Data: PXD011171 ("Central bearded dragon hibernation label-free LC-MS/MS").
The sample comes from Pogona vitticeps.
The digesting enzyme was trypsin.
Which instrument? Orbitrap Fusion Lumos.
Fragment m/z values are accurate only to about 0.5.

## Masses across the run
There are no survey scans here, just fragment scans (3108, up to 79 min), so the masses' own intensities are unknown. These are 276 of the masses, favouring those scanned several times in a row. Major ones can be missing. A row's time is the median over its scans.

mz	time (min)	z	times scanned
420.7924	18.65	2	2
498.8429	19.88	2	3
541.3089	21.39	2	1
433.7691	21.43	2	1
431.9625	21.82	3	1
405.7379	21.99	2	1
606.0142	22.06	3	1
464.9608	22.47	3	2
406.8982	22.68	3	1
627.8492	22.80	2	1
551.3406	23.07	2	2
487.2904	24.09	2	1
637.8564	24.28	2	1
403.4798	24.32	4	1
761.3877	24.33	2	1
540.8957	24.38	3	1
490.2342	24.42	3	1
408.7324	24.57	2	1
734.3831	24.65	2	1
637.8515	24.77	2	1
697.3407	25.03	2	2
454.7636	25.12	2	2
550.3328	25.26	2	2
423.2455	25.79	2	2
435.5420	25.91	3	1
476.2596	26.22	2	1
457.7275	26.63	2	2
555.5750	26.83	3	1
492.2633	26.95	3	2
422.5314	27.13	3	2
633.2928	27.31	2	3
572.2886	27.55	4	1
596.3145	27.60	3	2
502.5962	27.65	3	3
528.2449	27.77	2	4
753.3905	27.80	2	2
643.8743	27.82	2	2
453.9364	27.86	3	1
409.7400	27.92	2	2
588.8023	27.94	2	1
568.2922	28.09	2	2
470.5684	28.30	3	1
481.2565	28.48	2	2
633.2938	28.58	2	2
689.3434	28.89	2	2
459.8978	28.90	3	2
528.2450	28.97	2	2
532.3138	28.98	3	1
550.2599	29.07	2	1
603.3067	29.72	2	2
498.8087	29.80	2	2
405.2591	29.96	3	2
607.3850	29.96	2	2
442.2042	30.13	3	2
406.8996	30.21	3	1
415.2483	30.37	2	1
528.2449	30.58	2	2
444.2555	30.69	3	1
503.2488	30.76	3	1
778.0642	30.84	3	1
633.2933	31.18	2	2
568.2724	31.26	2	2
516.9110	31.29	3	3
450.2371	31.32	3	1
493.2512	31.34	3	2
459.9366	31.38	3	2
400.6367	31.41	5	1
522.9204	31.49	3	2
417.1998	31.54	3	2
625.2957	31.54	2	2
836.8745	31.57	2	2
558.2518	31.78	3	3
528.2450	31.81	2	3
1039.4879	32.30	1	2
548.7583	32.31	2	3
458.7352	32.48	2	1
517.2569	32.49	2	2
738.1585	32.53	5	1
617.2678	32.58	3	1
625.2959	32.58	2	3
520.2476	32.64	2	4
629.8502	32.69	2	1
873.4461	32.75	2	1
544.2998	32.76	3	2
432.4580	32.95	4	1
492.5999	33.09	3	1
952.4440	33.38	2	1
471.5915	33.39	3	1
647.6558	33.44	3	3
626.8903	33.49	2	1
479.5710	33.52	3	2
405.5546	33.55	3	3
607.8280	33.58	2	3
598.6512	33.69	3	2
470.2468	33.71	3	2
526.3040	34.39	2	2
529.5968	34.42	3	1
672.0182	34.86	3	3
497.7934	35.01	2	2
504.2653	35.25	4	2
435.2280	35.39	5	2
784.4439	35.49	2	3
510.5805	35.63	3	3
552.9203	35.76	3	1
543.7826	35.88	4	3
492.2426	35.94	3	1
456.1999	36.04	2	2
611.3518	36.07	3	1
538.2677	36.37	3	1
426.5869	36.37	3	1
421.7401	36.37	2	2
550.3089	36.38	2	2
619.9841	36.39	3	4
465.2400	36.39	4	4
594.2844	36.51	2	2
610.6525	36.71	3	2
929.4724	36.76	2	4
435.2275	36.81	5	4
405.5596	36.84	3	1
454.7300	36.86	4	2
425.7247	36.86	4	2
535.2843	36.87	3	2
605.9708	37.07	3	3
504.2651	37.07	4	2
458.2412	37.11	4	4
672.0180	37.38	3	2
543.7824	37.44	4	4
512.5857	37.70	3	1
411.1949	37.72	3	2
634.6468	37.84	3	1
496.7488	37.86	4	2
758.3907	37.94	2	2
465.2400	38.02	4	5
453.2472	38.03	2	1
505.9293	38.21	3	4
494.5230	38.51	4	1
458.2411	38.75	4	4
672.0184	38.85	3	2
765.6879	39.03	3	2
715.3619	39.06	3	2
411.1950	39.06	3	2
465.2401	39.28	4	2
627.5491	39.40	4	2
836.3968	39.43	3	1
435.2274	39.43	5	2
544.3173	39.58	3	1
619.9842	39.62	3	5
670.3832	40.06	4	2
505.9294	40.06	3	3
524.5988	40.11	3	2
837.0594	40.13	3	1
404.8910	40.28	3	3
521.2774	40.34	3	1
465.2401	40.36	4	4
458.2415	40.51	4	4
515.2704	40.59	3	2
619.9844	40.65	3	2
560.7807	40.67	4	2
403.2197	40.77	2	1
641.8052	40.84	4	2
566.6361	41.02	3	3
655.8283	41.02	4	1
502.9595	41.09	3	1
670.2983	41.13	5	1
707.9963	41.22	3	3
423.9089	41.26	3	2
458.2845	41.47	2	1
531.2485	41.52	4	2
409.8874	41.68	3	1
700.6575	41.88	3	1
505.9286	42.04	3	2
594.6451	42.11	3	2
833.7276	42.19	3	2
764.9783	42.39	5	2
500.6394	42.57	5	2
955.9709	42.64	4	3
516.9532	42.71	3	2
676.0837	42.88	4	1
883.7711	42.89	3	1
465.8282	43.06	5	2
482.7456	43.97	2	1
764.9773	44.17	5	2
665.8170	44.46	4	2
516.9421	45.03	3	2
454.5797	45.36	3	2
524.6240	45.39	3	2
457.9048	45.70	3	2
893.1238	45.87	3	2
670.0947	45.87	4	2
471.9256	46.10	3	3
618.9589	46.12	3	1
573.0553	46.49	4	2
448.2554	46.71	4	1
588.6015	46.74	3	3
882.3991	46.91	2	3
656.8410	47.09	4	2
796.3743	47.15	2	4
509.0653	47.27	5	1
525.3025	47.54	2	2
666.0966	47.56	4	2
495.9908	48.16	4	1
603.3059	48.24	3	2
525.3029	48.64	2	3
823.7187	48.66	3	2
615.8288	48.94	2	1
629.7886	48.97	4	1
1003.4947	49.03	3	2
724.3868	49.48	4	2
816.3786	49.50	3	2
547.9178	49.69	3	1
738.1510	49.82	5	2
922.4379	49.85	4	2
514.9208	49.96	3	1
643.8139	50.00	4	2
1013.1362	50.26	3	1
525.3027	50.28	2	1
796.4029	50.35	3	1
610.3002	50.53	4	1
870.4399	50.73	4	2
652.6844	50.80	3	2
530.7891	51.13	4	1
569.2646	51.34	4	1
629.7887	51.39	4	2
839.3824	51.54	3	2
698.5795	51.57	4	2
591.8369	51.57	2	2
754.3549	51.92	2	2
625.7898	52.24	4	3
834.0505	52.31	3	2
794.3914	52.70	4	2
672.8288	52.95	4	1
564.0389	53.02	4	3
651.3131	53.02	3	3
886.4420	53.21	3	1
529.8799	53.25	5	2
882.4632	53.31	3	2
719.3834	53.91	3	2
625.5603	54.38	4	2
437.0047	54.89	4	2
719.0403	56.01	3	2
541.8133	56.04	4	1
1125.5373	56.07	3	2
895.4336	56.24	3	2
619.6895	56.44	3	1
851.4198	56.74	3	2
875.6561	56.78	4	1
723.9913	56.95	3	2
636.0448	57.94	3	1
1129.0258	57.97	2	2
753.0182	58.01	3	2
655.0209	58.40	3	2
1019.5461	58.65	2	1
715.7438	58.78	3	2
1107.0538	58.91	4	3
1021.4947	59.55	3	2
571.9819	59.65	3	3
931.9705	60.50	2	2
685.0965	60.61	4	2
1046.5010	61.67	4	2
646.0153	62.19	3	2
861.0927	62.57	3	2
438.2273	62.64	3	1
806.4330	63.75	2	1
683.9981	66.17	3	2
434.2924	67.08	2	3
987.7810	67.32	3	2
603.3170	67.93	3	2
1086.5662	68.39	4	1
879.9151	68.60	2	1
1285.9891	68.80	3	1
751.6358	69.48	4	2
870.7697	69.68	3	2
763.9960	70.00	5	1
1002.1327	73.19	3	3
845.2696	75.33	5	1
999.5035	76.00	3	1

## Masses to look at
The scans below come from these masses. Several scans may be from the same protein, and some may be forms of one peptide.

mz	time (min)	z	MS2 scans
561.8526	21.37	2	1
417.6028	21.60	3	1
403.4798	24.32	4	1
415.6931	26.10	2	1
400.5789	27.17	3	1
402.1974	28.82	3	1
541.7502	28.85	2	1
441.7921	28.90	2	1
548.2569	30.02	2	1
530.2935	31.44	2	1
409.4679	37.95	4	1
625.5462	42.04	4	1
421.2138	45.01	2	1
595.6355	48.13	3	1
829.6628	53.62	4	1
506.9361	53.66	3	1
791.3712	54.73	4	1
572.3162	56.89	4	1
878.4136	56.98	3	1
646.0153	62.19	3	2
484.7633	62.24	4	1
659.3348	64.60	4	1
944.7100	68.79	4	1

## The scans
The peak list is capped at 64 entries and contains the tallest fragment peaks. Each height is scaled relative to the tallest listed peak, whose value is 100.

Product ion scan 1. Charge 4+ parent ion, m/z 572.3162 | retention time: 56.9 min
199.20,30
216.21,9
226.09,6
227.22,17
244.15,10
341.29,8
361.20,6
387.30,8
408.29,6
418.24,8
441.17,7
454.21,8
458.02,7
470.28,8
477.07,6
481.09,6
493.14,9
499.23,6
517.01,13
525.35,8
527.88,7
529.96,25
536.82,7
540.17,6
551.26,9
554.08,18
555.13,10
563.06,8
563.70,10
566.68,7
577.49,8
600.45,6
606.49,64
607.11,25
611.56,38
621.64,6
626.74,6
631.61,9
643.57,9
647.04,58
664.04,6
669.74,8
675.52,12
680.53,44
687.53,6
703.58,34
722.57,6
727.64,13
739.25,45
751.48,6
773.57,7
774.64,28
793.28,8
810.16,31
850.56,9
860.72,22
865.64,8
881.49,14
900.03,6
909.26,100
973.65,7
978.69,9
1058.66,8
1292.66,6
Explained peaks: 361.20 -> y3, 418.24 -> y4, 517.01 -> y5, 387.30 -> y7 2+, 1058.66 -> y10, 529.96 -> y10 2+, 611.56 -> y11 2+, 1292.66 -> y12, 647.04 -> y12 2+, 703.58 -> y13 2+, 493.14 -> y14 3+, 774.64 -> y15 2+, 860.72 -> y17 2+, 909.26 -> y18 2+, 606.49 -> y18 3+, 973.65 -> y19 2+, 687.53 -> y20 3+, 227.22 -> b2, 470.28 -> b4, 881.49 -> b9, 499.23 -> y5-H2O, 900.03 -> y18-H2O 2+, 793.28 -> b8-NH3, 199.20 -> a2, 643.57 -> b13 2+ or y19-H2O 3+, 739.25 -> b7 or y14 2+, 810.16 -> y16 2+ or b8
Peptide: IINEPTAAAIAYGLDKKVGGER - 0.99

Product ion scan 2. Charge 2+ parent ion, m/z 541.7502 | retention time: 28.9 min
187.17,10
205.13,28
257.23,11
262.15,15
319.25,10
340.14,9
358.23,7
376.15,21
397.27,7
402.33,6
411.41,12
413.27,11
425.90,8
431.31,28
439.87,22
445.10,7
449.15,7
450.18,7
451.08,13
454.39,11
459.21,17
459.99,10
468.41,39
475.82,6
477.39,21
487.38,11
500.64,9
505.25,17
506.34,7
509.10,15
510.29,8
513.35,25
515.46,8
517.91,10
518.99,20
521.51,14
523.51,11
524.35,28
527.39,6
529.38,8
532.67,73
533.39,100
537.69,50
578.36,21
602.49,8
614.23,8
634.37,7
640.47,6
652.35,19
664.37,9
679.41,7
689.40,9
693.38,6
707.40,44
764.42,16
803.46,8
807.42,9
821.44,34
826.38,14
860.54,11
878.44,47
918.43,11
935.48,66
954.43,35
Explained peaks: none
Peptide: unassigned

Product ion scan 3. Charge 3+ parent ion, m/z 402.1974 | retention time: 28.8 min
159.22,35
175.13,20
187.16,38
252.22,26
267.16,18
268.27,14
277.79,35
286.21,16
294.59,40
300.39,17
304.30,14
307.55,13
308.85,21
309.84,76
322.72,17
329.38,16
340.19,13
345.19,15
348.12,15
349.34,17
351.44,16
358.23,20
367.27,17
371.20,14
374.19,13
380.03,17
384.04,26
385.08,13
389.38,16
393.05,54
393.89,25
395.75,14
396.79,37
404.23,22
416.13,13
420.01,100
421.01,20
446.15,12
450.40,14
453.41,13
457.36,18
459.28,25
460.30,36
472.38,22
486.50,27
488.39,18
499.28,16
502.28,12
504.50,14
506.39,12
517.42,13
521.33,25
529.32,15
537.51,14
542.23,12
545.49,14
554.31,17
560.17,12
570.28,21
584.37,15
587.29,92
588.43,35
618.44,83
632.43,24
Explained peaks: 393.05 -> y3, 521.33 -> y4, 618.44 -> y5, 309.84 -> y5 2+, 367.27 -> y6 2+, 252.22 -> b2, 472.38 -> b4, 587.29 -> b5, 294.59 -> b5 2+, 588.43 -> b5 isotope
Peptide: HNGYDPKVM(ox)K - 0.99

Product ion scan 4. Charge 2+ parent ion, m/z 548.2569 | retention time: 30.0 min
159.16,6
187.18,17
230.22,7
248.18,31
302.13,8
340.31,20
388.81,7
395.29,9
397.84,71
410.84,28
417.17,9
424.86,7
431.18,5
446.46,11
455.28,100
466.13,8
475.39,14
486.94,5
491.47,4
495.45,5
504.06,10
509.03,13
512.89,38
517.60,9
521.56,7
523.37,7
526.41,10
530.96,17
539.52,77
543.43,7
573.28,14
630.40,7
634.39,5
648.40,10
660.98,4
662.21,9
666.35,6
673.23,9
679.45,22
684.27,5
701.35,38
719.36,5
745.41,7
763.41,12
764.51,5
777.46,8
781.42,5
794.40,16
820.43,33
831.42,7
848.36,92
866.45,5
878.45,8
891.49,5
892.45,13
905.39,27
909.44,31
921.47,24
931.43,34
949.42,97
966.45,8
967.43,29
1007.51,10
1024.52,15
Explained peaks: 248.18 -> y2, 395.29 -> y3, 523.37 -> y4, 679.45 -> y5, 340.31 -> y5 2+, 794.40 -> y6, 397.84 -> y6 2+, 909.44 -> y7, 455.28 -> y7 2+, 1024.52 -> y8, 512.89 -> y8 2+, 187.18 -> b2, 302.13 -> b3, 417.17 -> b4, 573.28 -> b5, 701.35 -> b6, 848.36 -> b7, 949.42 -> b8, 475.39 -> b8 2+, 230.22 -> y2-H2O, 777.46 -> y6-NH3, 891.49 -> y7-H2O, 892.45 -> y7-NH3, 1007.51 -> y8-NH3, 684.27 -> b6-NH3, 831.42 -> b7-NH3, 931.43 -> b8-H2O, 159.16 -> a2, 921.47 -> a8, 539.52 -> prec-H2O 2+
Peptide: ADDDRQFTK - 0.99

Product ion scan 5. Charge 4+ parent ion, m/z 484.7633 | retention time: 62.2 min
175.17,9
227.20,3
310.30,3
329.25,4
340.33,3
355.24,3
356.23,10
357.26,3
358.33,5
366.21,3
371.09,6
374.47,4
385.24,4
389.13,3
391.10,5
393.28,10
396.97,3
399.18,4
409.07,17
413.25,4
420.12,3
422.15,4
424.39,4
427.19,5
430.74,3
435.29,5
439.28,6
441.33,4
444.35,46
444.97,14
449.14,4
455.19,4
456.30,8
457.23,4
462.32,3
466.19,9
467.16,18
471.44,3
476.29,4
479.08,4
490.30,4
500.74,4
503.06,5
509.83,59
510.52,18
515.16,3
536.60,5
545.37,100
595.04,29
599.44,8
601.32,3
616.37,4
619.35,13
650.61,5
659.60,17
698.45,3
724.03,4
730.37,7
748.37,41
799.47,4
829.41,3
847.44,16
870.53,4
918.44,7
Explained peaks: 175.17 -> y1, 444.35 -> y3, 616.37 -> y5, 409.07 -> y7 2+, 509.83 -> y9 2+, 545.37 -> y10 2+, 595.04 -> y11 2+, 659.60 -> y12 2+, 724.03 -> y13 2+, 393.28 -> b3, 490.30 -> b4, 619.35 -> b5, 748.37 -> b6, 847.44 -> b7, 918.44 -> b8, 599.44 -> y5-NH3, 698.45 -> y6-NH3, 799.47 -> y7-NH3, 601.32 -> b5-H2O, 730.37 -> b6-H2O, 829.41 -> b7-H2O
Peptide: KYTPEEVAMATVTALRR - 0.99

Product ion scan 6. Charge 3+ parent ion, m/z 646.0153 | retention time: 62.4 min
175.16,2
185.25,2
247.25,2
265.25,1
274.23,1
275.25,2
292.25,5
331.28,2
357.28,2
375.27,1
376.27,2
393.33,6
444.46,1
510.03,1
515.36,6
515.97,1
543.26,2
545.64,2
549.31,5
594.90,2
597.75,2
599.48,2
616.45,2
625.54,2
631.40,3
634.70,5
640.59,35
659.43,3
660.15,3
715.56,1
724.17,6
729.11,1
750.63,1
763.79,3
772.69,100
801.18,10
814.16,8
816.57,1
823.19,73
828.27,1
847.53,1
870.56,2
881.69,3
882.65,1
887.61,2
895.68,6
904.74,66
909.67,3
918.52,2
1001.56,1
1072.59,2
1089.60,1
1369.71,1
Same neutral mass as scan 5, at another charge and at about the same time. Shared peaks include that scan's b3, b8, y10 2+, y11 2+, y12 2+ and y13 2+.
Explained peaks: 331.28 -> y2, 515.36 -> y4, 887.61 -> y8, 545.64 -> y10 2+, 594.90 -> y11 2+, 659.43 -> y12 2+, 724.17 -> y13 2+, 772.69 -> y14 2+, 823.19 -> y15 2+, 549.31 -> y15 3+, 904.74 -> y16 2+, 292.25 -> b2, 393.33 -> b3, 918.52 -> b8, 881.69 -> b16 2+, 814.16 -> y15-H2O 2+, 895.68 -> y16-H2O 2+, 275.25 -> b2-NH3
Peptide: KYTPEEVAMATVTALRR - 0.99

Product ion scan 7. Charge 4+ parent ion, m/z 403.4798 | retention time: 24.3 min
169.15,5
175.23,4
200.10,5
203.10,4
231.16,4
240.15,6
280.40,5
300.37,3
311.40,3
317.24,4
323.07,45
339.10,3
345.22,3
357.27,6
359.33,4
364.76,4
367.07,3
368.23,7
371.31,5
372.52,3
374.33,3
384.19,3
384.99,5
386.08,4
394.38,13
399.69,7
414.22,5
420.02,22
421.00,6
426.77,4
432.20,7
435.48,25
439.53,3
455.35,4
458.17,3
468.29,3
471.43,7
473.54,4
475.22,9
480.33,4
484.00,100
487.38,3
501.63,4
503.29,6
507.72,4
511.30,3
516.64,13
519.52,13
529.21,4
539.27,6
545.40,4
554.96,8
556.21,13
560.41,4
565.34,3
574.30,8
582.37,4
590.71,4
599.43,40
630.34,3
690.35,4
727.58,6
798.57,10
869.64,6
Explained peaks: 374.33 -> y3, 599.43 -> y5, 727.58 -> y6, 798.57 -> y7, 869.64 -> y8, 435.48 -> y8 2+, 484.00 -> y9 2+, 323.07 -> y9 3+, 519.52 -> y10 2+, 554.96 -> y11 2+, 394.38 -> y12 3+, 231.16 -> b2, 345.22 -> b3, 432.20 -> b4, 503.29 -> b5, 574.30 -> b6, 357.27 -> y3-NH3, 414.22 -> b4-H2O, 556.21 -> b6-H2O, 203.10 -> a2, 475.22 -> a5
Peptide: TENSAAAPAAKPKRAK - 0.99

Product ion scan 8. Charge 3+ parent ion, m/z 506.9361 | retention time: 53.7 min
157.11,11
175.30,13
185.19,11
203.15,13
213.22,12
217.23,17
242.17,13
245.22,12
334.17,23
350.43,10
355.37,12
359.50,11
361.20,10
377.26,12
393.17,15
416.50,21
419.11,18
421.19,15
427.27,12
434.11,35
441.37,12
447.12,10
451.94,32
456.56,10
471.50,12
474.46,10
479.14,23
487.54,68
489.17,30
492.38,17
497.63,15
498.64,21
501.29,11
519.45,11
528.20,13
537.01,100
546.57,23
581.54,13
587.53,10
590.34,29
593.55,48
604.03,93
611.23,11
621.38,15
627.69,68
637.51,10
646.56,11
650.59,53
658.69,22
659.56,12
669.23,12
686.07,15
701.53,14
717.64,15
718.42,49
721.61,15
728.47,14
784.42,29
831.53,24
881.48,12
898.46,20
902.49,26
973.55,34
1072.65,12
Explained peaks: 519.45 -> y4, 590.34 -> y5, 718.42 -> y6, 831.53 -> y7, 416.50 -> y7 2+, 902.49 -> y8, 451.94 -> y8 2+, 973.55 -> y9, 487.54 -> y9 2+, 1072.65 -> y10, 537.01 -> y10 2+, 593.55 -> y11 2+, 203.15 -> b2, 334.17 -> b3, 157.11 -> y1-H2O
Peptide: SDMIVAAIQAEKSR - 0.99

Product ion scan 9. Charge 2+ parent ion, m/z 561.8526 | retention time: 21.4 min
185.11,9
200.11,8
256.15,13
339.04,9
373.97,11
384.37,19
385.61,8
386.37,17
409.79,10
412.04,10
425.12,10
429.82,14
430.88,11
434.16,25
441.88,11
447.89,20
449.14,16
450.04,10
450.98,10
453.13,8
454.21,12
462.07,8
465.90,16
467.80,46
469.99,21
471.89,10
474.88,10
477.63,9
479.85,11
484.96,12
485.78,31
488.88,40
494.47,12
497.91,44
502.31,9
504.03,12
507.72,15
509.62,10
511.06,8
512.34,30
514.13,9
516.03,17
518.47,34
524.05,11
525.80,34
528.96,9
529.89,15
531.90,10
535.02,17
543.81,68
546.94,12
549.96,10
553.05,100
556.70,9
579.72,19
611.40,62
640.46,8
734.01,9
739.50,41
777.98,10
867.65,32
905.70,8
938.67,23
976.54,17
Explained peaks: 386.37 -> y4, 611.40 -> y6, 739.50 -> y7, 867.65 -> y8, 938.67 -> y9, 469.99 -> y9 2+, 518.47 -> y10 2+, 185.11 -> b2, 256.15 -> b3, 384.37 -> b4, 512.34 -> b5, 905.70 -> b9, 453.13 -> b9 2+, 976.54 -> b10, 488.88 -> b10 2+, 553.05 -> prec-H2O 2+
Peptide: SPAKKPKPAAK - 0.99

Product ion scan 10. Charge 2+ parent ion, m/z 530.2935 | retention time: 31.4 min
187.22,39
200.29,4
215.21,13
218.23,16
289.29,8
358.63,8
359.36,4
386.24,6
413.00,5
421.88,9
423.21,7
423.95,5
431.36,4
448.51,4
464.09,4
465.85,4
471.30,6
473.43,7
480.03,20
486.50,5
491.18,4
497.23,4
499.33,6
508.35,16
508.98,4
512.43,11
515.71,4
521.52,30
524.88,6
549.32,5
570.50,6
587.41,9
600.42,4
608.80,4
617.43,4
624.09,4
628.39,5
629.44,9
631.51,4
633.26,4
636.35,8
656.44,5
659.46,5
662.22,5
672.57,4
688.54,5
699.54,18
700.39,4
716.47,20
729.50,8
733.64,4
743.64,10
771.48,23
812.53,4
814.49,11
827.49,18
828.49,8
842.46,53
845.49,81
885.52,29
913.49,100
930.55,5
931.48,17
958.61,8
Explained peaks: 218.23 -> y2, 289.29 -> y3, 431.36 -> y5, 587.41 -> y6, 716.47 -> y7, 845.49 -> y8, 958.61 -> y9, 480.03 -> y9 2+, 215.21 -> b2, 473.43 -> b4, 629.44 -> b5, 700.39 -> b6, 771.48 -> b7, 842.46 -> b8, 421.88 -> b8 2+, 913.49 -> b9, 200.29 -> y2-H2O, 699.54 -> y7-NH3, 827.49 -> y8-H2O, 187.22 -> a2, 814.49 -> a8, 885.52 -> a9, 521.52 -> prec-H2O 2+
Peptide: TLEERAAAAK - 0.99

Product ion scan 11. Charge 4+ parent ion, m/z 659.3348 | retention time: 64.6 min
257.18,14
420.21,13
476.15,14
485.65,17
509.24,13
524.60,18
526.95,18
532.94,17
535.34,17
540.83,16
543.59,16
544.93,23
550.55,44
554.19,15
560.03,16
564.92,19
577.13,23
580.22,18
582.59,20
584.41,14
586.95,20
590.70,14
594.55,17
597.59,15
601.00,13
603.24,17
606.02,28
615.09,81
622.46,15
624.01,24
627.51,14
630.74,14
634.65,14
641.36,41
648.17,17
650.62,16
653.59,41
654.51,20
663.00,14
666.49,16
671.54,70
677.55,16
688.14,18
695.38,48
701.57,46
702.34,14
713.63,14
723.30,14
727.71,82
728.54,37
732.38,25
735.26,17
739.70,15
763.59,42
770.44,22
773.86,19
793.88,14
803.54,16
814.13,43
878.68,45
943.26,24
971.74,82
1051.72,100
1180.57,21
Explained peaks: 713.63 -> y6, 770.44 -> y7, 550.55 -> y10 2+, 615.09 -> y11 2+, 671.54 -> y12 2+, 727.71 -> y13 2+, 763.59 -> y14 2+, 814.13 -> y15 2+, 878.68 -> y16 2+, 943.26 -> y17 2+, 971.74 -> y18 2+, 648.17 -> y18 3+, 1051.72 -> y19 2+, 701.57 -> y19 3+, 257.18 -> b4, 420.21 -> b5, 1180.57 -> b12, 590.70 -> b12 2+, 732.38 -> b8-H2O
Peptide: GAGAYIC(cam)GEETALIESLEGKQGKPR - 0.99

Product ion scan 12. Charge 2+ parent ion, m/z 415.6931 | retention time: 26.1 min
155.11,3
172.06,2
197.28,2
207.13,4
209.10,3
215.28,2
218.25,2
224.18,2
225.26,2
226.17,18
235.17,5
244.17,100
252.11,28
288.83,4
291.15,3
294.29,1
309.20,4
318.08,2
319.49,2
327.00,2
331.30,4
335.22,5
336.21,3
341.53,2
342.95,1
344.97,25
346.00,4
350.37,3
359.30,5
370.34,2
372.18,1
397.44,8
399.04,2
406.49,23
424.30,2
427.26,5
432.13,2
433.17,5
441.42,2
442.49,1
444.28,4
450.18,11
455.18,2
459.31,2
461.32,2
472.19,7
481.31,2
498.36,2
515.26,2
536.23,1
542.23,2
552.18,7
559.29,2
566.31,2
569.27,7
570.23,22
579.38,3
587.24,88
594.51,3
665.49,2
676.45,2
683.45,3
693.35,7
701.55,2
Compared with scan 3, this peptide measures about 374.20 Da lighter. Shared peaks include scan 3's b2, b4 and b5. Moved by the same mass: that scan's y5 to 244.17 (y2 here).
Explained peaks: 244.17 -> y2, 359.30 -> y3, 579.38 -> y5, 693.35 -> y6, 252.11 -> b2, 309.20 -> b3, 472.19 -> b4, 587.24 -> b5, 226.17 -> y2-H2O, 235.17 -> b2-NH3, 291.15 -> b3-H2O, 455.18 -> b4-NH3, 569.27 -> b5-H2O, 570.23 -> b5-NH3, 559.29 -> a5, 406.49 -> prec-H2O 2+
Peptide: HNGYDPK - 0.99

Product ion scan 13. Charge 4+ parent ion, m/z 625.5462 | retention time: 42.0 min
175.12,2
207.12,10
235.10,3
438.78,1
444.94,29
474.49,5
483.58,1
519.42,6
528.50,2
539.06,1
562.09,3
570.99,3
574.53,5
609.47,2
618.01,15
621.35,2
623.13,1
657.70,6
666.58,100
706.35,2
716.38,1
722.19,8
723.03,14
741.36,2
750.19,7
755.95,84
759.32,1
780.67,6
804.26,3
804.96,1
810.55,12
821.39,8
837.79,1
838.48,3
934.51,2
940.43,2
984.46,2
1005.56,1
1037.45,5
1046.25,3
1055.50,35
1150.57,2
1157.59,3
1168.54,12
Explained peaks: none
Peptide: no reliable match

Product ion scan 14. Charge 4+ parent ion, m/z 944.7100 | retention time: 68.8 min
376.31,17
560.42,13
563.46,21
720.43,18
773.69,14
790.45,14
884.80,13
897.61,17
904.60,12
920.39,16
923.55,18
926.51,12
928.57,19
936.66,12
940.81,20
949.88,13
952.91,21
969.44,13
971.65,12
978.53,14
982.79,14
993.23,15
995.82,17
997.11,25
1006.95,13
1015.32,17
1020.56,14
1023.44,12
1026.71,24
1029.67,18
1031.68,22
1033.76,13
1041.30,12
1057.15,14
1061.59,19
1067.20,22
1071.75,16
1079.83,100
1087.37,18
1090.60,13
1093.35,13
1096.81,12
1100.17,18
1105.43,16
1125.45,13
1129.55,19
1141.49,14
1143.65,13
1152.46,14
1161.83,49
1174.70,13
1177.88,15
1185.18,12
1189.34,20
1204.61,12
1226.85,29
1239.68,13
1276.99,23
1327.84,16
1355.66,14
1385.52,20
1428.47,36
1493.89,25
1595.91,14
Explained peaks: 563.46 -> y5, 1079.83 -> y20 2+, 1226.85 -> y22 2+, 1327.84 -> y24 2+, 1428.47 -> y27 2+, 1493.89 -> y28 2+, 790.45 -> b7, 1143.65 -> y11-H2O
Peptide: DLYANNVMSGGTTMYPGIADRMQKEITALAPSTMK - 0.90

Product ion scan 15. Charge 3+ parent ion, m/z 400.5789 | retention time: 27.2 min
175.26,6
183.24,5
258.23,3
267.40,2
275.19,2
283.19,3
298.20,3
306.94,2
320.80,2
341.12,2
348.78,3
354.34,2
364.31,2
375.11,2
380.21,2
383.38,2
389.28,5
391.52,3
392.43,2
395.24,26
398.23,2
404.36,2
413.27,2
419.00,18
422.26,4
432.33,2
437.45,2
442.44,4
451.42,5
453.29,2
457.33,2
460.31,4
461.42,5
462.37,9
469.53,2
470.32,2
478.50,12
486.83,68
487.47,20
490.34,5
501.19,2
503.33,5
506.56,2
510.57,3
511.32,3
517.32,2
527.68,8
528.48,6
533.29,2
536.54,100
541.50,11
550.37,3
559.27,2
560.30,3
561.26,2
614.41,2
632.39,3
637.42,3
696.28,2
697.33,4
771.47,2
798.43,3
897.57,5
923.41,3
Explained peaks: none
Peptide: no peptide assigned

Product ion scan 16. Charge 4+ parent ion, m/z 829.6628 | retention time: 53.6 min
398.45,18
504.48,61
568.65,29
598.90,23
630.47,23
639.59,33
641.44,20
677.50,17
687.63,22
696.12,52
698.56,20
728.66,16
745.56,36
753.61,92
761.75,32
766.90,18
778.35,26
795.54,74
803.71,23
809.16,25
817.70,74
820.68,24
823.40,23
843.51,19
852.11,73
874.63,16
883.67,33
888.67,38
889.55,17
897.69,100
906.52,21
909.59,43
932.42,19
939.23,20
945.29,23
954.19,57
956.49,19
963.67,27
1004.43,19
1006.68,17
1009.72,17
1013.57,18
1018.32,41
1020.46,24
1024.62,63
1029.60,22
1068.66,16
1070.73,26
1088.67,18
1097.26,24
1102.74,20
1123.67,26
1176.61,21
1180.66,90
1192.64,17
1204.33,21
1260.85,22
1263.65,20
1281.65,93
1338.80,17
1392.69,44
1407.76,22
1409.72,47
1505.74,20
Explained peaks: 504.48 -> y4, 641.44 -> y5, 698.56 -> y6, 795.54 -> y7, 398.45 -> y7 2+, 909.59 -> y8, 1024.62 -> y9, 1123.67 -> y10, 1180.66 -> y11, 1281.65 -> y12, 1409.72 -> y13, 761.75 -> y14 2+, 963.67 -> y17 2+, 1020.46 -> y18 2+, 1070.73 -> y19 2+, 745.56 -> b6, 956.49 -> b8, 1013.57 -> b9, 1176.61 -> b10, 639.59 -> b11 2+, 696.12 -> b12 2+, 1505.74 -> b13, 753.61 -> b13 2+, 817.70 -> b14 2+, 897.69 -> b15 2+, 954.19 -> b16 2+, 1018.32 -> b17 2+, 1097.26 -> b19 2+, 1204.33 -> b21 2+, 1006.68 -> y9-H2O, 1263.65 -> y12-H2O, 888.67 -> b15-H2O 2+, 1068.66 -> b18 2+ or y28 3+
Peptide: LRDKMTPNGYTLDQC(cam)IQTGVDNPGHPFIK - 0.99

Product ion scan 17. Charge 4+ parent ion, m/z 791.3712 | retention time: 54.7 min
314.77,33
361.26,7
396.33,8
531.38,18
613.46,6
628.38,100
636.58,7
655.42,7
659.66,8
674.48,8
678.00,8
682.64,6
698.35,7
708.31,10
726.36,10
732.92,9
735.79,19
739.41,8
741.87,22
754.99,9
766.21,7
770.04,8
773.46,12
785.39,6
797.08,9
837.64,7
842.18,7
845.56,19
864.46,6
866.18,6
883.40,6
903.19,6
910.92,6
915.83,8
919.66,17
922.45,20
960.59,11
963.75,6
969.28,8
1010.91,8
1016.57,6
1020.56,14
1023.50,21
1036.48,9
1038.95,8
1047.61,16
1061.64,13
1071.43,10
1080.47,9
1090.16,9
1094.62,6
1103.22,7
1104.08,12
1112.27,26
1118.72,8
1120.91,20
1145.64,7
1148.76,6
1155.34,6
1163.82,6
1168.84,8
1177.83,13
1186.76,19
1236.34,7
Explained peaks: 361.26 -> y3, 531.38 -> y5, 628.38 -> y6, 314.77 -> y6 2+, 396.33 -> y7 2+, 922.45 -> y8, 1023.50 -> y9, 1016.57 -> b8, 739.41 -> b12 2+, 919.66 -> b15 2+, 1120.91 -> b20 2+, 883.40 -> b7-H2O, 1061.64 -> b19-H2O 2+, 1112.27 -> b20-H2O 2+, 773.46 -> b6 or y7-H2O, 1186.76 -> b21 2+ or y22-H2O 2+
Peptide: C(cam)DIDIRKDLYANNVM(ox)SGGTTMYPGIADR - 0.90

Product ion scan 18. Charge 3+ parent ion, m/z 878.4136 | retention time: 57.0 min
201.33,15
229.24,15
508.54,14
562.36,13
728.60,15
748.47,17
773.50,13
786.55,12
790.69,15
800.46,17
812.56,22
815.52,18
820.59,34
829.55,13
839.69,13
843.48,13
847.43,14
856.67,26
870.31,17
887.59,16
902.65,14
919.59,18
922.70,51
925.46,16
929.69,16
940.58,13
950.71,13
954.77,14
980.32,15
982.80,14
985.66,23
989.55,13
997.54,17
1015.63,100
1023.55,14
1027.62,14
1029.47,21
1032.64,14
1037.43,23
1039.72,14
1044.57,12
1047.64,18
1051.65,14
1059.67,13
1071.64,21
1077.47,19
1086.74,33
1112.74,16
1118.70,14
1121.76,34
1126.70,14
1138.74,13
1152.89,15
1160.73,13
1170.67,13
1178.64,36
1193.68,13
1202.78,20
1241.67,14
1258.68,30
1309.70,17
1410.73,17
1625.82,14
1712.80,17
Explained peaks: 562.36 -> y4, 748.47 -> y6, 1015.63 -> y9, 508.54 -> y9 2+, 1178.64 -> y10, 1309.70 -> y11, 1410.73 -> y12, 1625.82 -> y15, 1712.80 -> y16, 922.70 -> y17 2+, 1029.47 -> y19 2+, 1121.76 -> y21 2+, 229.24 -> b2, 728.60 -> b14 2+, 843.48 -> y7-H2O, 997.54 -> y9-H2O, 1160.73 -> y10-H2O, 1112.74 -> y21-H2O 2+, 1027.62 -> b20-H2O 2+
Peptide: DLYANNVMSGGTTMYPGIADRMQK - 0.99

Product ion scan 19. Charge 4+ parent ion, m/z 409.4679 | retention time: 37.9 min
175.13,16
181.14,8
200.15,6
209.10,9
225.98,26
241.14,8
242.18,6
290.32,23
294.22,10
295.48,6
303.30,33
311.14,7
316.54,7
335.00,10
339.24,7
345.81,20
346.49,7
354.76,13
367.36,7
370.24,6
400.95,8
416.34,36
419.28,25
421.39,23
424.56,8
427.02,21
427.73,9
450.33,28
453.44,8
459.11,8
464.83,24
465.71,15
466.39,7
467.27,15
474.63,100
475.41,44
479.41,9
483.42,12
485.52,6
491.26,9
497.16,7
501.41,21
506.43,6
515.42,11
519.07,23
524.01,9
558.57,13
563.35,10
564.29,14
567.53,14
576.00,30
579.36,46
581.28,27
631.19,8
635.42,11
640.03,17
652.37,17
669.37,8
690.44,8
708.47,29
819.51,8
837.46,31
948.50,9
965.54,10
Explained peaks: 175.13 -> y1, 303.30 -> y2, 416.34 -> y3, 579.36 -> y4, 290.32 -> y4 2+, 708.47 -> y5, 354.76 -> y5 2+, 837.46 -> y6, 419.28 -> y6 2+, 965.54 -> y7, 483.42 -> y7 2+, 519.07 -> y8 2+, 576.00 -> y9 2+, 640.03 -> y10 2+, 690.44 -> y5-H2O, 819.51 -> y6-H2O, 948.50 -> y7-NH3, 339.24 -> b3-H2O, 467.27 -> b4-H2O, 652.37 -> b6-H2O
Peptide: ENLKNAQEEYIKR - 0.99

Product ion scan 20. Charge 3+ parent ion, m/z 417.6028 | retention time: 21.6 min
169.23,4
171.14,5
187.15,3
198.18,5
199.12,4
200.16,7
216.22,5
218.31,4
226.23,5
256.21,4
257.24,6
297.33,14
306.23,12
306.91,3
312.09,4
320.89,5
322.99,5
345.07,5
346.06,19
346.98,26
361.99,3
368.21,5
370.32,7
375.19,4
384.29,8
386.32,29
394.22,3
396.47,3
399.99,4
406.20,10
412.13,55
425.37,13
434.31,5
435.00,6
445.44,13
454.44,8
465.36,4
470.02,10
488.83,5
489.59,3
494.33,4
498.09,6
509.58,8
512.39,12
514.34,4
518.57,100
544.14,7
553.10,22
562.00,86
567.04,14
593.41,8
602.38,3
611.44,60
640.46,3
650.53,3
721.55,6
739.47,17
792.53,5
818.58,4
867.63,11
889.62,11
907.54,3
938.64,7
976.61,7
Compared with scan 9, the neutral mass is about 128.10 Da heavier. Shared peaks include scan 9's b3, b4, b5, b10 and b10 2+. Moved by the same mass: scan 9's y4 to 514.34 (y5 here), y6 to 739.47 (y7 here), y7 to 867.63 (y8 here).
Explained peaks: 514.34 -> y5, 739.47 -> y7, 370.32 -> y7 2+, 867.63 -> y8, 434.31 -> y8 2+, 256.21 -> b3, 384.29 -> b4, 512.39 -> b5, 976.61 -> b10, 488.83 -> b10 2+, 553.10 -> b11 2+, 494.33 -> b5-H2O
Peptide: SPAKKPKPAAKK - 0.70; or SPAKKKPPAAKK - 0.30

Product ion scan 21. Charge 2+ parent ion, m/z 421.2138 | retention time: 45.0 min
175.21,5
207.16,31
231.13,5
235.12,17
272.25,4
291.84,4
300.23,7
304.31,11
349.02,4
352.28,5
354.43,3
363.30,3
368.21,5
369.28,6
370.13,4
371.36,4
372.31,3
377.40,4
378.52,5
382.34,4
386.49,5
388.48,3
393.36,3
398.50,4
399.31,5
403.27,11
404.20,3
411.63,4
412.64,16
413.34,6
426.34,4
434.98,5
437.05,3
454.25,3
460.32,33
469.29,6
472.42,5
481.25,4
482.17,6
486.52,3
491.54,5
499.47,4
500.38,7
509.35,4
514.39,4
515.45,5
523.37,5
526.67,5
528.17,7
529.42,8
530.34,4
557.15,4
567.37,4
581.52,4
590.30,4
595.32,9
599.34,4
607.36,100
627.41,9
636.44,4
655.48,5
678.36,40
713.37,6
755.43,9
Explained peaks: 175.21 -> y1, 403.27 -> y3, 460.32 -> y4, 607.36 -> y5, 678.36 -> y6, 235.12 -> b2, 590.30 -> y5-NH3, 207.16 -> a2, 304.31 -> y2 or y5 2+, 404.20 -> y3 isotope
Peptide: YAFGVER - 0.95

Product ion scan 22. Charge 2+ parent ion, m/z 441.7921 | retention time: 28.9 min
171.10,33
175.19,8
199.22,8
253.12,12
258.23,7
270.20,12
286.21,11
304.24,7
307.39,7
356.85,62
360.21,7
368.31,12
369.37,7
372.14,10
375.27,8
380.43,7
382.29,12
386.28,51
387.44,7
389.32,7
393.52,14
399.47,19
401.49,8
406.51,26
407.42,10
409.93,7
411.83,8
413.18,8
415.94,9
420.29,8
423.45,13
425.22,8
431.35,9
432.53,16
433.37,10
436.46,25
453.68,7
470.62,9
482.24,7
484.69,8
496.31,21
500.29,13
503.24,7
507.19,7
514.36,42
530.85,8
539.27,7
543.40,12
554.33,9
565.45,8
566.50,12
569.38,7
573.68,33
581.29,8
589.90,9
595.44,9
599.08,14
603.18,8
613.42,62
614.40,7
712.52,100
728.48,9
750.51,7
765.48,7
Explained peaks: 386.28 -> y4, 514.36 -> y5, 613.42 -> y6, 307.39 -> y6 2+, 712.52 -> y7, 356.85 -> y7 2+, 406.51 -> y8 2+, 171.10 -> b2, 270.20 -> b3, 387.44 -> y4 isotope, 614.40 -> y6 isotope
Peptide: AVVVKPAAK - 0.99

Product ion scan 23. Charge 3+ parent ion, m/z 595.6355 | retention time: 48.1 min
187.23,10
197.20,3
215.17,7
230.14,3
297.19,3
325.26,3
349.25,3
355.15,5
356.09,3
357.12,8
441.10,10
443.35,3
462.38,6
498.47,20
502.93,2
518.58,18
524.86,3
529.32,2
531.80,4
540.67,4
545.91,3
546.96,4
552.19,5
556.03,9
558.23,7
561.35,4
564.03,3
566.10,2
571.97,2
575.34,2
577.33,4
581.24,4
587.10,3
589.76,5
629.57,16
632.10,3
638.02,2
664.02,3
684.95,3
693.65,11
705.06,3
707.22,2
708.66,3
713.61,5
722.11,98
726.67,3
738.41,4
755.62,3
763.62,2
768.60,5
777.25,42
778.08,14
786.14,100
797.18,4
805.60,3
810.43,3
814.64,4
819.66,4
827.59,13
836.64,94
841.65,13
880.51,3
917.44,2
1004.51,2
Explained peaks: 349.25 -> y3, 462.38 -> y4, 561.35 -> y5, 880.51 -> y7, 441.10 -> y7 2+, 498.47 -> y8 2+, 556.03 -> y9 2+, 629.57 -> y10 2+, 693.65 -> y11 2+, 722.11 -> y12 2+, 786.14 -> y13 2+, 836.64 -> y14 2+, 215.17 -> b2, 827.59 -> y14-H2O 2+, 187.23 -> a2, 777.25 -> y13-H2O 2+ or y13-NH3 2+
Peptide: ITQGQFDDRYVLSSR - 0.99

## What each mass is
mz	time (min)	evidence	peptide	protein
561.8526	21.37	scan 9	SPAKKPKPAAK	H1-0
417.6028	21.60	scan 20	SPAKKPKPAAKK (uncertain)	H1-0, if the peptide is right
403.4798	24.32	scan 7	TENSAAAPAAKPKRAK	H1-0
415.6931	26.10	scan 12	HNGYDPK	CKMT2
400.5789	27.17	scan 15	unassigned	-
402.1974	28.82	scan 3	HNGYDPKVM(ox)K	CKMT2
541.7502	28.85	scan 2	unassigned	-
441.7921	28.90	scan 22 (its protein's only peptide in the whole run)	AVVVKPAAK	NCL (rests on one peptide)
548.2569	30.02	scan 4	ADDDRQFTK	ALDOA
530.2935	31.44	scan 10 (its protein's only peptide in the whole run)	TLEERAAAAK	NDUFB8 (rests on one peptide)
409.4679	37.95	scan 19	ENLKNAQEEYIKR	ALDOA
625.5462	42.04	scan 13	unassigned	-
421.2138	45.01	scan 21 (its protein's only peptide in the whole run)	YAFGVER	NDUFA2 (rests on one peptide)
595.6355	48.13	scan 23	ITQGQFDDRYVLSSR	CKMT2
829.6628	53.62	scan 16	LRDKMTPNGYTLDQC(cam)IQTGVDNPGHPFIK	CKMT2
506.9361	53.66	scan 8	SDMIVAAIQAEKSR	H1-0
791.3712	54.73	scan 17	C(cam)DIDIRKDLYANNVM(ox)SGGTTMYPGIADR	ACTA1
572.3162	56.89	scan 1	IINEPTAAAIAYGLDKKVGGER	Heat shock cognate 71 kDa protein-like (A0A6J0VCT5)
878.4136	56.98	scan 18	DLYANNVMSGGTTMYPGIADRMQK	ACTA1
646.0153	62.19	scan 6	KYTPEEVAMATVTALRR	ALDOA
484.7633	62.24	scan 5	KYTPEEVAMATVTALRR	ALDOA
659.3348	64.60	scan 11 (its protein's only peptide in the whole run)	GAGAYIC(cam)GEETALIESLEGKQGKPR	NDUFV1 (rests on one peptide)
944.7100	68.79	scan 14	DLYANNVMSGGTTMYPGIADRMQKEITALAPSTMK	ACTA1

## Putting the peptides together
- Scans 3, 12, 16 and 23: 4 peptides of Creatine kinase S-type, mitochondrial (CKMT2, A0A6J0TID5). These scans cover residues 76-104, 131-140 and 150-164 of its 419 residues.
- Scans 4, 5, 6 and 19: 3 peptides of Fructose-bisphosphate aldolase (ALDOA, A0A6J0U140). These scans cover residues 88-96, 243-259 and 319-331 of its 364 residues.
- Scans 7, 8 and 9: 3 peptides of Histone H1.0 (H1-0, A0A6J0T411). These scans cover residues 2-17, 29-42 and 132-142 of its 192 residues. Scan 20 may belong here too.
- Scans 14, 17 and 18: 3 peptides of Actin, alpha skeletal muscle (ACTA1, A0A6J0T852). These scans cover residues 287-328 of its 377 residues.